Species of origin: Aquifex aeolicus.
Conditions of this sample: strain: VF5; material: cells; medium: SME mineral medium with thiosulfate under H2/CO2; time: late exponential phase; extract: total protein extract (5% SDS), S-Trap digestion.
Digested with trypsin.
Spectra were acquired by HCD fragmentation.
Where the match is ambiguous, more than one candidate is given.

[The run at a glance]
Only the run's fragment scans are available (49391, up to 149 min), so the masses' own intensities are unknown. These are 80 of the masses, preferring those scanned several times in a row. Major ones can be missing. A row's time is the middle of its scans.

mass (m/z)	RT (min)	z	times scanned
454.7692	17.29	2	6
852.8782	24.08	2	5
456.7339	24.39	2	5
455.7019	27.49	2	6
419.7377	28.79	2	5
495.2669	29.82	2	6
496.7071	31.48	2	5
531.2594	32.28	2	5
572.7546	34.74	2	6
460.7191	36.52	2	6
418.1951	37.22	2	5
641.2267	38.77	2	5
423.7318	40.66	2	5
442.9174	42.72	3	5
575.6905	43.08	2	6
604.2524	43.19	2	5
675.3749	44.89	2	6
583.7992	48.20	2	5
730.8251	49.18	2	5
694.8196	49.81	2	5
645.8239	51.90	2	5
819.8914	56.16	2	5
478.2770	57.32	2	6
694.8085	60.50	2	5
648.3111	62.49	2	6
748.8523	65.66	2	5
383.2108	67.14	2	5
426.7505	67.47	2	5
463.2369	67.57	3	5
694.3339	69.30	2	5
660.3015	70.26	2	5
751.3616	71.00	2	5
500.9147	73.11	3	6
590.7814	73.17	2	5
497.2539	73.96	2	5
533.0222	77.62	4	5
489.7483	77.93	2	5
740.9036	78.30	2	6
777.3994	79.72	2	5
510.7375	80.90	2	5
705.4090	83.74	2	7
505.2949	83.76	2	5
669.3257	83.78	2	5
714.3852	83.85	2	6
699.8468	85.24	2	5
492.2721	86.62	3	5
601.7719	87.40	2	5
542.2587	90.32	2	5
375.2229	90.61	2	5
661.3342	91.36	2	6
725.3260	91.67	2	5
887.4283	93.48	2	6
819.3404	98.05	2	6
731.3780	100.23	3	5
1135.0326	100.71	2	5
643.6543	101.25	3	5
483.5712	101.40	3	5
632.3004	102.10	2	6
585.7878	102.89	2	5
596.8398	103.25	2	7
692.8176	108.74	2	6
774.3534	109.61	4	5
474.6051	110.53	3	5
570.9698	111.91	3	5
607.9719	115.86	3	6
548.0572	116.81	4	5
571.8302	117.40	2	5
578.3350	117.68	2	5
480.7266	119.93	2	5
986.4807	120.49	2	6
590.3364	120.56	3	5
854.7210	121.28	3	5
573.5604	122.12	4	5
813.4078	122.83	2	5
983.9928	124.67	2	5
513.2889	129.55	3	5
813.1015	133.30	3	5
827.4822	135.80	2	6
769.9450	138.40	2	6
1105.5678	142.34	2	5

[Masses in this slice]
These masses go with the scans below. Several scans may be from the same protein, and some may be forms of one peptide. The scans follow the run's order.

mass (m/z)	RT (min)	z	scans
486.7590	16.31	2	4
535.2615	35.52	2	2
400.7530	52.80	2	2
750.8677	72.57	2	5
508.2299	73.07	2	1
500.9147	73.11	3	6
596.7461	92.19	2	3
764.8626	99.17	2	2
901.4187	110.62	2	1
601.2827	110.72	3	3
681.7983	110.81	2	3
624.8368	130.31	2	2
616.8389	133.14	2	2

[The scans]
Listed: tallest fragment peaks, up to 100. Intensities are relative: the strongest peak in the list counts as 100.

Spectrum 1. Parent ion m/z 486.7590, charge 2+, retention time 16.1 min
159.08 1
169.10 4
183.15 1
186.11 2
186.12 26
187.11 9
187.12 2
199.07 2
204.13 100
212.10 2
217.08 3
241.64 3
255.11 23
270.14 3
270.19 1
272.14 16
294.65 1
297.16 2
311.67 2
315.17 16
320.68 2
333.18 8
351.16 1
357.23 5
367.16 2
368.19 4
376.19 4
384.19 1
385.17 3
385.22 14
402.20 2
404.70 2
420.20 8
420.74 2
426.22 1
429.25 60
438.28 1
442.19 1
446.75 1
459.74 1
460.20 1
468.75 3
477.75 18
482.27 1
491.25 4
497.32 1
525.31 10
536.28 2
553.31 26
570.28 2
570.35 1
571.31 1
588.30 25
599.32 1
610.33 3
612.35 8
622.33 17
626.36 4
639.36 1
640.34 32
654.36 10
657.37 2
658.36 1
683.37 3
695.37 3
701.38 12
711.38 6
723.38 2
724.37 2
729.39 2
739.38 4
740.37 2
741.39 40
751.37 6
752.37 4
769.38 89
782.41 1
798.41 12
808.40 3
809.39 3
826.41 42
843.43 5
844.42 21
Possible identities:
1. DRLPASEGK - 0.99
Protein: DUF2267 domain-containing protein (aq_888, O67038)
Peak identities:
y2: 204.13
b7: 769.38
y8(2+): 429.25
b8: 826.41
a7: 741.39
b6: 640.34
y2-18: 186.12
b5: 553.31
y6: 588.30
b2-17: 255.11
precursor-18(2+): 477.75
b6-18: 622.33
y3-18: 315.17
b2: 272.14
b3: 385.22
a8: 798.41
y7: 701.38
a5: 525.31
y2-17: 187.11
a6: 612.35
y3: 333.18
b7-18: 751.37
a3: 357.23
b3-17: 368.19
int PA: 169.10
b7-18(2+): 376.19
y5: 491.25
b7-17: 752.37
int PASE: 385.17
int SE: 217.08
b4(2+): 241.64
y7-18: 683.37
b8-18: 808.40
y4-18: 402.20
b6-18(2+): 311.67
b5-17: 536.28
y8-17(2+): 420.74
b6(2+): 320.68
b8-18(2+): 404.70
int SE-18: 199.07
int RLPA: 438.28
y6(2+): 294.65
b4: 482.27
int RL: 270.19
int PASEG: 442.19
int AS: 159.08

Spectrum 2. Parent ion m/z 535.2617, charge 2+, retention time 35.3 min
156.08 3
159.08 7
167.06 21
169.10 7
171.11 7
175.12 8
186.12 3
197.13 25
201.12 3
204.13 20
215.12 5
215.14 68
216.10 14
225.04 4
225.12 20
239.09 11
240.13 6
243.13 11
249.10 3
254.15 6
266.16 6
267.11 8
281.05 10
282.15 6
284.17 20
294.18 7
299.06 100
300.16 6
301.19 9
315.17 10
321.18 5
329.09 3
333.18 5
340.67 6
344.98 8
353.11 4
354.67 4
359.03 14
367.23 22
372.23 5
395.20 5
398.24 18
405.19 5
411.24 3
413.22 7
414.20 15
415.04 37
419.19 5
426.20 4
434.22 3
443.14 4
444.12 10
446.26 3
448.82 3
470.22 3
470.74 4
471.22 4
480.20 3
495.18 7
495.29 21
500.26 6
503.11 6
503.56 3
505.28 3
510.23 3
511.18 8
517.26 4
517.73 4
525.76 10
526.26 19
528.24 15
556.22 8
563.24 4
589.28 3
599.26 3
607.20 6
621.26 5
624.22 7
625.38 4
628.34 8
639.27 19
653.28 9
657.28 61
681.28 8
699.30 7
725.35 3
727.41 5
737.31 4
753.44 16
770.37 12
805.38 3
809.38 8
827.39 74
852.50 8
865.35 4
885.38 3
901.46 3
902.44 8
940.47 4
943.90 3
Possible identities:
1. ELGIEDEHK - 0.99
Protein: DUF2267 domain-containing protein (aq_888, O67038)
Peak identities:
y7: 827.39
a2: 215.14
y5: 657.28
b2-18: 225.12
y2: 284.17
y5-18: 639.27
precursor-18(2+): 526.26
y7(2+): 414.20
y4: 528.24
y6: 770.37
b2: 243.13
y7-18: 809.38
y3: 413.22
y2-18: 266.16
b3: 300.16
b3-18: 282.15
y3-18: 395.20
y7-18(2+): 405.19
y8: 940.47
y8(2+): 470.74
y4-18: 510.23
Probable co-eluting peptide: SQVGATIVHR/2 at m/z 534.30, with y1 175.12, b2 216.10, b3 315.17, y3 411.24, y5 625.38, y7 753.44, y8 852.50

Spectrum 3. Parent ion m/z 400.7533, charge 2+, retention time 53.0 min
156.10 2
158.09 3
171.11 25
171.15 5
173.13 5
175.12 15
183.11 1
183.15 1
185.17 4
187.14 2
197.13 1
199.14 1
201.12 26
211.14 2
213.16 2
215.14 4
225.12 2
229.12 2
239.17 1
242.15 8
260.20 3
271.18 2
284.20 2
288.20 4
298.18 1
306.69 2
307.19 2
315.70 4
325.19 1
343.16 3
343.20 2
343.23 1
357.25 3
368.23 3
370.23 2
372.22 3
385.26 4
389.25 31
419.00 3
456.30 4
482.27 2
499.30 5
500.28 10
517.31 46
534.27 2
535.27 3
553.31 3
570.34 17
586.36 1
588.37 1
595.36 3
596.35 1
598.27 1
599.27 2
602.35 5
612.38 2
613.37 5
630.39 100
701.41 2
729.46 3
Possible identities:
1. AVLQTLR - 0.99
Protein: DUF2267 domain-containing protein (aq_888, O67038)
Peak identities:
y5: 630.39
y4: 517.31
y3: 389.25
b2: 171.11
y1: 175.12
y4-17: 500.28
int LQ: 242.15
y5-17: 613.37
y4-18: 499.30
int VL-28: 185.17
y2: 288.20
y5(2+): 315.70
int TL: 215.14
y6: 729.46
y1-17: 158.09
y3-17: 372.22
int LQT: 343.20
y5-18: 612.38
y2-17: 271.18
y5-18(2+): 306.69
int VL: 213.16
int TL-28: 187.14
y5-17(2+): 307.19
b3: 284.20
int LQT-18: 325.19
int TL-18: 197.13
Probable co-eluting peptide: DINAPLR/2 at m/z 399.73, with b2 229.12, b3 343.16, y3 385.26, y4 456.30, y5 570.34

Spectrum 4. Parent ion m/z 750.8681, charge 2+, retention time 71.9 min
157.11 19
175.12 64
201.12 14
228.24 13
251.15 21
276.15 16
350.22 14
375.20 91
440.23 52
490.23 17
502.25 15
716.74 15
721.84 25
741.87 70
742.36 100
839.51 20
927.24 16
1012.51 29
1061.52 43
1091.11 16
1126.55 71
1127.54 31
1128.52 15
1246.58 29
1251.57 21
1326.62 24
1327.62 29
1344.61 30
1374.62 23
Possible identities:
1. RPADIESLEDAER - 0.90
Protein: DUF2267 domain-containing protein (aq_888, O67038)
Peak identities:
precursor-17(2+): 742.36
y3: 375.20
b10: 1126.55
precursor-18(2+): 741.87
y1: 175.12
b4: 440.23
y9: 1061.52
b12 iso1: 1327.62
b12: 1326.62
y1-18: 157.11
y4: 490.23
int SL: 201.12

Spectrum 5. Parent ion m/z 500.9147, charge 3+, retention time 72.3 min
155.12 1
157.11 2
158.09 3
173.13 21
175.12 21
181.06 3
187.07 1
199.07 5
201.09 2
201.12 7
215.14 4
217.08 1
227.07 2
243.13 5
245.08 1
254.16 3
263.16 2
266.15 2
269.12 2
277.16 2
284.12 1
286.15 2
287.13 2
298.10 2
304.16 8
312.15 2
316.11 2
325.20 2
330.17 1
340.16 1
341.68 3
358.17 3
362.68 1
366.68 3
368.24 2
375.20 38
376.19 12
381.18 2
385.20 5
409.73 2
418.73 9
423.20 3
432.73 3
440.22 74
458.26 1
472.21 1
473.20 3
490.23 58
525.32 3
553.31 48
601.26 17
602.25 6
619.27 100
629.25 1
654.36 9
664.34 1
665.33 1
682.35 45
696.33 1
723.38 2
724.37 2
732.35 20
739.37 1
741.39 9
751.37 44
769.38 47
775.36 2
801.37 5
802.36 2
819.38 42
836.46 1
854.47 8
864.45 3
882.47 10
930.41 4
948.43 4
The same neutral mass as scan 4, in a different charge state and at about the same time. The peaks in common include scan 4's b4, y1, y3 and y4.
Possible identities:
1. RPADIESLEDAER - 0.99
Protein: DUF2267 domain-containing protein (aq_888, O67038)
Peak identities:
y5: 619.27
b4: 440.22
y4: 490.23
b5: 553.31
b7: 769.38
b6: 682.35
b7-18: 751.37
y7: 819.38
y3: 375.20
y1: 175.12
int SL-28: 173.13
y6: 732.35
y5-18: 601.26
b7-18(2+): 376.19
b8: 882.47
a7: 741.39
a6: 654.36
a8: 854.47
y2: 304.16
int SL: 201.12
b7(2+): 385.20
int IE: 243.13
int ES-18: 199.07
y7-18: 801.37
y8-18: 930.41
int IE-28: 215.14
y8: 948.43
a5: 525.32
y1-17: 158.09
b8-18: 864.45
y3-17: 358.17
b6(2+): 341.68
y4-17: 473.20
b2: 254.16
y6(2+): 366.68
b4-17: 423.20
b8-18(2+): 432.73
b3: 325.20
y2-17: 287.13
y1-18: 157.11
int ED-18: 227.07
y7-17: 802.36
int AE: 201.09
int EDA-18: 298.10
int IES-18: 312.15
b5(2+): 277.16
int EDA: 316.11
y2-18: 286.15
int IES: 330.17
int PAD: 284.12
int ES: 217.08
b6-17: 665.33
int ED: 245.08
b6-18: 664.34
int AD: 187.07
y4-18: 472.21

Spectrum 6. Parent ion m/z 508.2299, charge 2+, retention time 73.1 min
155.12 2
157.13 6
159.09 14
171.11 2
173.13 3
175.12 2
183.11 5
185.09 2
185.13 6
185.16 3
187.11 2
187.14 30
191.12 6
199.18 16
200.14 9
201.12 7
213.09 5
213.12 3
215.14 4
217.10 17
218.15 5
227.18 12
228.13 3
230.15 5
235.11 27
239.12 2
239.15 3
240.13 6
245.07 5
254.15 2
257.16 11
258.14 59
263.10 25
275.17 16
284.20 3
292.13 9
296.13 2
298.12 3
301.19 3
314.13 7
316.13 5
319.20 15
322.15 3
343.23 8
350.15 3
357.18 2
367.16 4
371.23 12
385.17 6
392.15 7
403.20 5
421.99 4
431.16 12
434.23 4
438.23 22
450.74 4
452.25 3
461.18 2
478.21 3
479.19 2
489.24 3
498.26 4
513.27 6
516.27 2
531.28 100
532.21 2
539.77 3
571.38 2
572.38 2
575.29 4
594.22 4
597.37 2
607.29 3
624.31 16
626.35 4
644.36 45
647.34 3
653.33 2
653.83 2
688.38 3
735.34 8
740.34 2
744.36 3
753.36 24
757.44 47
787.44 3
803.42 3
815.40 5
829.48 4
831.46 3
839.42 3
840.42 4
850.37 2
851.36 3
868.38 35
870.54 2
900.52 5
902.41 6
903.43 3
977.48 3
Possible identities:
1. FDEWYQK - 0.99
Protein: DUF2267 domain-containing protein (aq_888, O67038)
Peak identities:
y2-17: 258.14
y6: 868.38
a2: 235.11
b2: 263.10
y5: 753.36
y3: 438.23
y4: 624.31
y2: 275.17
Imm-W: 159.09
int DEW: 431.16
y2-18: 257.16
y5-18: 735.34
b3: 392.15
int DEWY: 594.22
int WYQ: 478.21
y6-17: 851.36
y4-17: 607.29
int EWY: 479.19
int EWY-18: 461.18
y6-18: 850.37

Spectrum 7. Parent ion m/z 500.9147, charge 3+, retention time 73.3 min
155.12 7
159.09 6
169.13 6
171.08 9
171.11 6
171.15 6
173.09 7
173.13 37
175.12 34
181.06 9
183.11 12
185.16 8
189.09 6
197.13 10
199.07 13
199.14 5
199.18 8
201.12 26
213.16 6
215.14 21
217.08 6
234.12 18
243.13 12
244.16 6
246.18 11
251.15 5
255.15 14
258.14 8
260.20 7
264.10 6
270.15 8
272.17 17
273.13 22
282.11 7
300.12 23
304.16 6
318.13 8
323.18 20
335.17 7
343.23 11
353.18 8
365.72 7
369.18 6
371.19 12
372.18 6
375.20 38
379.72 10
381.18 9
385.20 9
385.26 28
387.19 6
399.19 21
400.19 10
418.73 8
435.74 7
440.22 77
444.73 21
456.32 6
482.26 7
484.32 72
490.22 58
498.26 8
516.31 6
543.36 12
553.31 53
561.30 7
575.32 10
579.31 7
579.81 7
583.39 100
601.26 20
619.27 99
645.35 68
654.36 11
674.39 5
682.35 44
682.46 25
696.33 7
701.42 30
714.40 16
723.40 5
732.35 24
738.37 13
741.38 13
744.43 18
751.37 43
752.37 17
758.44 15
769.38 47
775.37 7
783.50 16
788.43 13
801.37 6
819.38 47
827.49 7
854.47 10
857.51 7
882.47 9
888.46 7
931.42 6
The same precursor as scan 5. Recurring here: that scan's b8, y1, y2, y3, y4, y5, y6 and y7.
Possible identities:
1. RPADIESLEDAER - 0.99
Protein: DUF2267 domain-containing protein (aq_888, O67038)
Peak identities:
y5: 619.27
b4: 440.22
y4: 490.22
b5: 553.31
y7: 819.38
b7: 769.38
b6: 682.35
b7-18: 751.37
y3: 375.20
y1: 175.12
y6: 732.35
y5-18: 601.26
a7: 741.38
a6: 654.36
a8: 854.47
b8: 882.47
b7(2+): 385.20
y2: 304.16
y7-18: 801.37

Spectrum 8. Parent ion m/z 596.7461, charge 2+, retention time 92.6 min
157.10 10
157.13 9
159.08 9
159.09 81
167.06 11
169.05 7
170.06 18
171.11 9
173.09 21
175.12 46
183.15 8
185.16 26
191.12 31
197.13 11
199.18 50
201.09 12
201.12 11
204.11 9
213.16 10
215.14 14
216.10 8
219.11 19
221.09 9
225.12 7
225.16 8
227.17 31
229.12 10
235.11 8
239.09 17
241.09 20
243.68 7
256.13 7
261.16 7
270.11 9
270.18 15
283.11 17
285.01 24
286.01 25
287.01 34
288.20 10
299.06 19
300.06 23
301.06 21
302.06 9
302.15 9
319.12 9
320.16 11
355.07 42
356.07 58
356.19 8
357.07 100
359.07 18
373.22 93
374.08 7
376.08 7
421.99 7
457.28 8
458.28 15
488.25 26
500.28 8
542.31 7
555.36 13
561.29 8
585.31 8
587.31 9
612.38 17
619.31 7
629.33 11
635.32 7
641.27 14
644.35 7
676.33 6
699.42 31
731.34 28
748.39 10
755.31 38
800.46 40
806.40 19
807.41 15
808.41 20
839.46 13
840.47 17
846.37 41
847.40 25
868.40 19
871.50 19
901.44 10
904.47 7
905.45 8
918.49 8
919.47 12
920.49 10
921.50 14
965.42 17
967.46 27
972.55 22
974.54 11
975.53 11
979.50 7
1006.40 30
Possible identities:
1. WC[Carbamidomethyl]DGWDPTR - 0.99
Protein: DUF2267 domain-containing protein (aq_888, O67038)
Peak identities:
y3: 373.22
Imm-W: 159.09
y1: 175.12
y7: 846.37
y8: 1006.40
y4: 488.25
a2: 319.12
y3-17: 356.19

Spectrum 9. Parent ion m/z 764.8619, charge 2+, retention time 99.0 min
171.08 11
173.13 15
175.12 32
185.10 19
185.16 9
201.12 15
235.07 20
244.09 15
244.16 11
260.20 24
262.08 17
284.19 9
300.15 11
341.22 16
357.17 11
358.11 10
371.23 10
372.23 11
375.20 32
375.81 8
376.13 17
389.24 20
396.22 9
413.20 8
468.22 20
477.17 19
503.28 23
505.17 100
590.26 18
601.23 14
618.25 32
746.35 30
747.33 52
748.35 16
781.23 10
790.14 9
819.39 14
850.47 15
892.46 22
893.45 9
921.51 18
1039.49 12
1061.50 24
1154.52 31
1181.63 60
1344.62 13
Against scan 5, this peptide measures about 27.99 Da heavier. Recurring here: scan 5's y1, y3 and y7. Moved by the same mass: that scan's b4 to 468.22.
Possible identities:
1. [Formyl]-RPADIESLEDAER - 0.85
Protein: DUF2267 domain-containing protein (aq_888, O67038)
Peak identities:
y3: 375.20
y1: 175.12
b10: 1154.52
y9: 1061.50
b4: 468.22
b1: 185.10
y7: 819.39
y12: 1344.62
b9: 1039.49
int ADI: 300.15

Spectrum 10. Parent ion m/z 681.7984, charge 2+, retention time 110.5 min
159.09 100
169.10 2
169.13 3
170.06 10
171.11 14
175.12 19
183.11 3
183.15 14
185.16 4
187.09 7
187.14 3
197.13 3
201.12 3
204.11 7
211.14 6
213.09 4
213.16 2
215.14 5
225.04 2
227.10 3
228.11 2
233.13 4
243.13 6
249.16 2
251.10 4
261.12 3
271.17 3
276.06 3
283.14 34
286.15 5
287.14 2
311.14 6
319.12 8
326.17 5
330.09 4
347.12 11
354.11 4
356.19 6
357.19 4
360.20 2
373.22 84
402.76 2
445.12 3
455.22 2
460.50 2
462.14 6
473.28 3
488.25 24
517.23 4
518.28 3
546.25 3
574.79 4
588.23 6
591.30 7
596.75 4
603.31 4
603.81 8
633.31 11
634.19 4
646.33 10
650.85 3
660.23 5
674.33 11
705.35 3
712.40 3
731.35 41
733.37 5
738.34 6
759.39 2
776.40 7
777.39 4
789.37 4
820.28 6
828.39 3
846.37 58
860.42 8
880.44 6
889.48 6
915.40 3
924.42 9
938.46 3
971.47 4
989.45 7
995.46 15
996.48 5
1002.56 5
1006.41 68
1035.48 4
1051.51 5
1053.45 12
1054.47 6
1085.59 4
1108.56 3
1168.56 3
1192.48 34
Relative to scan 8, this peptide measures about 170.10 Da heavier. The peaks in common include scan 8's y1, y3, y4, y7 and y8.
Possible identities:
1. AVWC[Carbamidomethyl]DGWDPTR - 0.99
Protein: DUF2267 domain-containing protein (aq_888, O67038)
Peak identities:
Imm-W: 159.09
y3: 373.22
y8: 1006.41
y7: 846.37
y6: 731.35
y9: 1192.48
y4: 488.25
y1: 175.12
b2: 171.11
int WC[Carbamidomethyl]: 347.12
y5: 674.33
int WC[Carbamidomethyl]-28: 319.12
y9-17(2+): 588.23
int WC[Carbamidomethyl]D: 462.14
y3-17: 356.19
int VW: 286.15
b3: 357.19
y9(2+): 596.75
int DP: 213.09
b4: 517.23
int C[Carbamidomethyl]D: 276.06

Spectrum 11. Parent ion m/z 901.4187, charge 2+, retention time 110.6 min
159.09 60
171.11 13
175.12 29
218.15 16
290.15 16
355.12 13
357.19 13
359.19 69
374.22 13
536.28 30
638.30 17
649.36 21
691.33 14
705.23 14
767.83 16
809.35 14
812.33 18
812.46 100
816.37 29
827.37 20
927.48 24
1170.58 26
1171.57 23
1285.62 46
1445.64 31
Relative to scan 10, this peptide measures about 439.24 Da heavier. The peaks in common include that scan's b2 and b3. Moved by the same mass: that scan's y3 to 812.46 (y7 here), y4 to 927.48 (y8 here), y6 to 1170.58 (y10 here), y7 to 1285.62 (y11 here), y8 to 1445.64 (y12 here).
Possible identities:
1. AVWC[Carbamidomethyl]DGWDPTRVPDK - 0.99
Protein: DUF2267 domain-containing protein (aq_888, O67038)
Peak identities:
y7: 812.46
y3: 359.19
Imm-W: 159.09
y11: 1285.62
y12: 1445.64
y13(2+): 816.37
y10: 1170.58
y8: 927.48
b2: 171.11
b3: 357.19

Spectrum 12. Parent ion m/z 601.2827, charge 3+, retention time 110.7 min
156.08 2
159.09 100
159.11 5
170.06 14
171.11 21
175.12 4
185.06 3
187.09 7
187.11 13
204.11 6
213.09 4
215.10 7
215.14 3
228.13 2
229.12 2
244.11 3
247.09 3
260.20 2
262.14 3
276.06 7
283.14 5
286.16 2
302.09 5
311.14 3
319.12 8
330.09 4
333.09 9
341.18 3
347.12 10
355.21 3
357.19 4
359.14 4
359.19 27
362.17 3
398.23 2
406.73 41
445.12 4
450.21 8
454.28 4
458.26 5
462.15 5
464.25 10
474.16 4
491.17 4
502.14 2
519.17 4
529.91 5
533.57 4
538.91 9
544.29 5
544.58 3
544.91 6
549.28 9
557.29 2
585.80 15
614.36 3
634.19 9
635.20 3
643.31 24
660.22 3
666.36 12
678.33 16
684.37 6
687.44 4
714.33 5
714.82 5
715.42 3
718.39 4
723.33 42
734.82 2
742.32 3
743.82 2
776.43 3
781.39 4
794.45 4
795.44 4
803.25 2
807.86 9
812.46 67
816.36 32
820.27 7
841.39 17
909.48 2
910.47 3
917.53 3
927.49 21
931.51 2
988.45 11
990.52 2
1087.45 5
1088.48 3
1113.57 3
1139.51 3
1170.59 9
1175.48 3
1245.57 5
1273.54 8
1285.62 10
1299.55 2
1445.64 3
Same neutral mass as scan 11, in a different charge state and at about the same time. Shared peaks include that scan's b3, y3, y7, y8, y10, y11, y12 and y13(2+).
Possible identities:
1. AVWC[Carbamidomethyl]DGWDPTRVPDK - 0.99
Protein: DUF2267 domain-containing protein (aq_888, O67038)
Peak identities:
Imm-W: 159.09
y7: 812.46
y12(2+): 723.33
y7(2+): 406.73
y13(2+): 816.36
y3: 359.19
y11(2+): 643.31
y8: 927.49
b2: 171.11
y10(2+): 585.80
int PTRVPD: 666.36
y11: 1285.62
int WC[Carbamidomethyl]: 347.12
y8(2+): 464.25
int C[Carbamidomethyl]DG: 333.09
y13-17(2+): 807.86
y10: 1170.59
int WC[Carbamidomethyl]-28: 319.12
int C[Carbamidomethyl]D: 276.06
b9: 1087.45
y12-17(2+): 714.82
y4: 458.26
y12-18(2+): 714.33
int WC[Carbamidomethyl]D: 462.15
int DP: 213.09
int DGW: 359.14
int DGWD: 474.16
int WC[Carbamidomethyl]DG: 519.17
y7-18: 794.45
int PTRV: 454.28
b3: 357.19
y7-17: 795.44
y9: 1113.57
y5: 614.36
y2: 262.14
y13(3+): 544.58
y8-17: 910.47
y12: 1445.64
y3-18: 341.18
y6: 715.42
int PTR: 355.21
int GW: 244.11
y8-18: 909.48
y9(2+): 557.29
int VW: 286.16

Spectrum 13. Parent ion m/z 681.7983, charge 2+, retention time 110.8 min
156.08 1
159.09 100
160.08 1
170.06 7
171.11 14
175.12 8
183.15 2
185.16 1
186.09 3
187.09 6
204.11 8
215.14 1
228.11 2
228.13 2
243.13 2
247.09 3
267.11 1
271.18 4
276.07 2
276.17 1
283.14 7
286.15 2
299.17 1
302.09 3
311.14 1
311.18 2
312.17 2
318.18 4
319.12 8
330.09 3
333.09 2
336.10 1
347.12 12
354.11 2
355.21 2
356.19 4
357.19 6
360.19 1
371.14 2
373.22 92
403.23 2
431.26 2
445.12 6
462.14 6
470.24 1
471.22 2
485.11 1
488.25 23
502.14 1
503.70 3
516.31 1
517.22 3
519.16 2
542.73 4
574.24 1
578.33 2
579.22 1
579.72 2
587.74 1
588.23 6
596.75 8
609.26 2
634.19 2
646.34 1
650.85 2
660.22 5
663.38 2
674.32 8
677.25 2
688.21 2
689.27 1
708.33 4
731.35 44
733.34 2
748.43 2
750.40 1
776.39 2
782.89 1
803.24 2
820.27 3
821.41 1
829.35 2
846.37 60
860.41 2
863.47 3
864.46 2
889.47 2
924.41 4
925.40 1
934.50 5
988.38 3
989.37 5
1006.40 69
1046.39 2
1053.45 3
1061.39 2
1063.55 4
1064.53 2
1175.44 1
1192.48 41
The same precursor as scan 10 and at about the same time. The peaks in common include that scan's y3, y4, y5, y6, y7, y8, y9 and y9(2+).
Possible identities:
1. AVWC[Carbamidomethyl]DGWDPTR - 0.99
Protein: DUF2267 domain-containing protein (aq_888, O67038)
Peak identities:
Imm-W: 159.09
y3: 373.22
y8: 1006.40
y7: 846.37
y6: 731.35
y9: 1192.48
y4: 488.25
b2: 171.11
int WC[Carbamidomethyl]: 347.12
y9(2+): 596.75
y1: 175.12
y5: 674.32
int WC[Carbamidomethyl]-28: 319.12
y9-17(2+): 588.23
b3: 357.19
int WC[Carbamidomethyl]D: 462.14
y8-17: 989.37
y3-17: 356.19
y8-18: 988.38
y8(2+): 503.70
b4: 517.22
int C[Carbamidomethyl]DG: 333.09
int WC[Carbamidomethyl]DG: 519.16
int VW: 286.15
int C[Carbamidomethyl]D: 276.07
y3-18: 355.21
y7-17: 829.35
y4-17: 471.22
y2: 276.17
y9-18(2+): 587.74
y4-18: 470.24
b6: 689.27

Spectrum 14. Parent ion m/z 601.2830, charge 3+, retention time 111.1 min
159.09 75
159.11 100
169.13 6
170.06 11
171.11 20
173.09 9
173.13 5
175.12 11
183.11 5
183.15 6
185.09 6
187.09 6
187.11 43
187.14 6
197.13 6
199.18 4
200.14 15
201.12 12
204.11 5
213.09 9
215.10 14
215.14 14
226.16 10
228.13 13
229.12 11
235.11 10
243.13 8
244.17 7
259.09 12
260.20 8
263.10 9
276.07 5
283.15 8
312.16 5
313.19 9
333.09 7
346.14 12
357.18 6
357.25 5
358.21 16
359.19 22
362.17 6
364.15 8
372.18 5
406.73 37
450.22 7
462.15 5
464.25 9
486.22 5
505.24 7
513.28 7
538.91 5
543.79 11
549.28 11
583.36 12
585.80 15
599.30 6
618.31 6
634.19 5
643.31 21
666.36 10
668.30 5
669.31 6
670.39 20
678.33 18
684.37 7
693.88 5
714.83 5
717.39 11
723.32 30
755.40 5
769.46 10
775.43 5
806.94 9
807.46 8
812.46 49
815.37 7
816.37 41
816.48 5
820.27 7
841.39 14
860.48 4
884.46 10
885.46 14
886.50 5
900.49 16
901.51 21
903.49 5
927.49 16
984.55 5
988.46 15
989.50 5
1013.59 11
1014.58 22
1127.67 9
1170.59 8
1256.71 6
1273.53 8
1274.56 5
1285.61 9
Same precursor as scan 12 and at about the same time. Shared peaks include scan 12's y8, y8(2+), y10, y10(2+), y11, y11(2+), y12(2+) and y13(2+).
Possible identities:
1. AVWC[Carbamidomethyl]DGWDPTRVPDK - 0.99
Protein: DUF2267 domain-containing protein (aq_888, O67038)
Peak identities:
Imm-W: 159.09
y7: 812.46
y13(2+): 816.37
y7(2+): 406.73
y12(2+): 723.32
y3: 359.19
y11(2+): 643.31
b2: 171.11
y6(2+): 358.21
y8: 927.49
y10(2+): 585.80
int PTRVPD: 666.36
y8(2+): 464.25
y11: 1285.61
y10: 1170.59
int C[Carbamidomethyl]DG: 333.09
int WC[Carbamidomethyl]D: 462.15
int VPD: 312.16

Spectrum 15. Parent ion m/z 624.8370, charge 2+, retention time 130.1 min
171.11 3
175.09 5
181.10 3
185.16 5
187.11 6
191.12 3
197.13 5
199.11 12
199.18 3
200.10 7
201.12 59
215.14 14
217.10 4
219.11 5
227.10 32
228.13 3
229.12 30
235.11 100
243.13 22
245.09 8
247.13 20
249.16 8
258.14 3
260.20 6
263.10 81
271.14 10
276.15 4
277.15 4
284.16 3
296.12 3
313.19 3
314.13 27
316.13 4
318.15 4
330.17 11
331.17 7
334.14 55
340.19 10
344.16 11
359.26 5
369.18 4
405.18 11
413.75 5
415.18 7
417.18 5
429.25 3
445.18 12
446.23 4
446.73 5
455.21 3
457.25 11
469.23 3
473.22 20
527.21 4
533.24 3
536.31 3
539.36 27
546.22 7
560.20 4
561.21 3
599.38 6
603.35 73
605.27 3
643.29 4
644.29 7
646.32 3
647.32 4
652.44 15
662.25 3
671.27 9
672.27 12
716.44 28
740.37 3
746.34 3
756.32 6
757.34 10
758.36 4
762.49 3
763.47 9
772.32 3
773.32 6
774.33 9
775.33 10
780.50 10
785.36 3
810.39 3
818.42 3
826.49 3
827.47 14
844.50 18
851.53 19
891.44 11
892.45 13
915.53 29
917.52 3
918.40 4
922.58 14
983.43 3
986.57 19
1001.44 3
Possible identities:
1. DFAAQLPM[Oxidation]VLK - 0.99
Protein: DUF2267 domain-containing protein (aq_888, O67038)
Peak identities:
a2: 235.11
b2: 263.10
y5: 603.35
b3: 334.14
y8: 915.53
y6: 716.44
y5-64: 539.36
y8-64: 851.53
y9: 986.57
y7: 844.50
y6-64: 652.44
y7-17: 827.47
y9-64: 922.58
int PM[Oxidation]V: 344.16
int LPM[Oxidation]V: 457.25
b4: 405.18
y7-64: 780.50
int AAQ: 271.14
b2-18: 245.09
y2: 260.20
y3: 359.26
b3-18: 316.13
b6: 646.32
b5: 533.24

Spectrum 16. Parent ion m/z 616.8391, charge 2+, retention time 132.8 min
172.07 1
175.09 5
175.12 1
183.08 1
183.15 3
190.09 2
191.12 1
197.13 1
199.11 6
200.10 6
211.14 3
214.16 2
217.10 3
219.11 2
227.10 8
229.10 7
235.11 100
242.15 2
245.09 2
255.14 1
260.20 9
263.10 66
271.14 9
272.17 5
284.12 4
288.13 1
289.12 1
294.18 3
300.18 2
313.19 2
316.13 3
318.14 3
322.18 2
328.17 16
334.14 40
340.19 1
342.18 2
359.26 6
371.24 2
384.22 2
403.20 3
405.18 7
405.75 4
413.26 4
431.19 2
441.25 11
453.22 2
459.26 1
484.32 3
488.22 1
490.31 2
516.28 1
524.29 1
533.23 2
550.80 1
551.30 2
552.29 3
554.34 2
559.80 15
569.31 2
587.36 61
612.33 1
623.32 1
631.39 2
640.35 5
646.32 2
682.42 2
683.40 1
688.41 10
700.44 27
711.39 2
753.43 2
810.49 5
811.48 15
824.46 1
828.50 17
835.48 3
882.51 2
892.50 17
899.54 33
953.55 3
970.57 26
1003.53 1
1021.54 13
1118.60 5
Against scan 15, this peptide measures about 16.00 Da lighter. Recurring here: scan 15's b2, b3, b4, b5, b6, y2 and y3. Moved by the same mass: that scan's y5 to 587.36, y6 to 700.44, y7 to 828.50, y8 to 899.54, y9 to 970.57.
Possible identities:
1. DFAAQLPMVLK - 0.99
Protein: DUF2267 domain-containing protein (aq_888, O67038)
Peak identities:
a2: 235.11
b2: 263.10
y5: 587.36
b3: 334.14
y8: 899.54
y6: 700.44
y9: 970.57
y7: 828.50
int PMV: 328.17
y7-17: 811.48
int LPMV: 441.25
y2: 260.20
int AAQ: 271.14
int PM: 229.10
b4: 405.18
y3: 359.26
int AQ: 200.10
int LP-28: 183.15
int LP: 211.14
y9-17: 953.55
y5(2+): 294.18
b3-18: 316.13
int FA: 219.11
b5: 533.23
int LPM: 342.18
int AAQL: 384.22
int AQL: 313.19
int QL-28: 214.16
int QL: 242.15
b6: 646.32
b2-18: 245.09
y8-17: 882.51
int FA-28: 191.12

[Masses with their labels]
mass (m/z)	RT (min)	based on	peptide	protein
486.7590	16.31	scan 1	DRLPASEGK	DUF2267 domain-containing protein (O67038)
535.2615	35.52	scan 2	ELGIEDEHK	DUF2267 domain-containing protein (O67038)
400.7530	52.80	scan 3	AVLQTLR	DUF2267 domain-containing protein (O67038)
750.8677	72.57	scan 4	RPADIESLEDAER	DUF2267 domain-containing protein (O67038)
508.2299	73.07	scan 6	FDEWYQK	DUF2267 domain-containing protein (O67038)
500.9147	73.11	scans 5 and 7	RPADIESLEDAER	DUF2267 domain-containing protein (O67038)
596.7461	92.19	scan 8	WC[Carbamidomethyl]DGWDPTR	DUF2267 domain-containing protein (O67038)
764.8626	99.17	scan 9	[Formyl]-RPADIESLEDAER	DUF2267 domain-containing protein (O67038)
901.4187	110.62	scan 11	AVWC[Carbamidomethyl]DGWDPTRVPDK	DUF2267 domain-containing protein (O67038)
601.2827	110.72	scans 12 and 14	AVWC[Carbamidomethyl]DGWDPTRVPDK	DUF2267 domain-containing protein (O67038)
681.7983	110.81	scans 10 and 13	AVWC[Carbamidomethyl]DGWDPTR	DUF2267 domain-containing protein (O67038)
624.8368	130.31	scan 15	DFAAQLPM[Oxidation]VLK	DUF2267 domain-containing protein (O67038)
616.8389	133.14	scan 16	DFAAQLPMVLK	DUF2267 domain-containing protein (O67038)

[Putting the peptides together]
- Scans 1, 2, 3, 4, 5, 6, 7, 8, 9, 10, 11, 12, 13, 14, 15 and 16: 9 peptides of DUF2267 domain-containing protein (aq_888, O67038). These scans cover residues 7-13, 24-32, 39-80 and 100-112 of its 148 residues.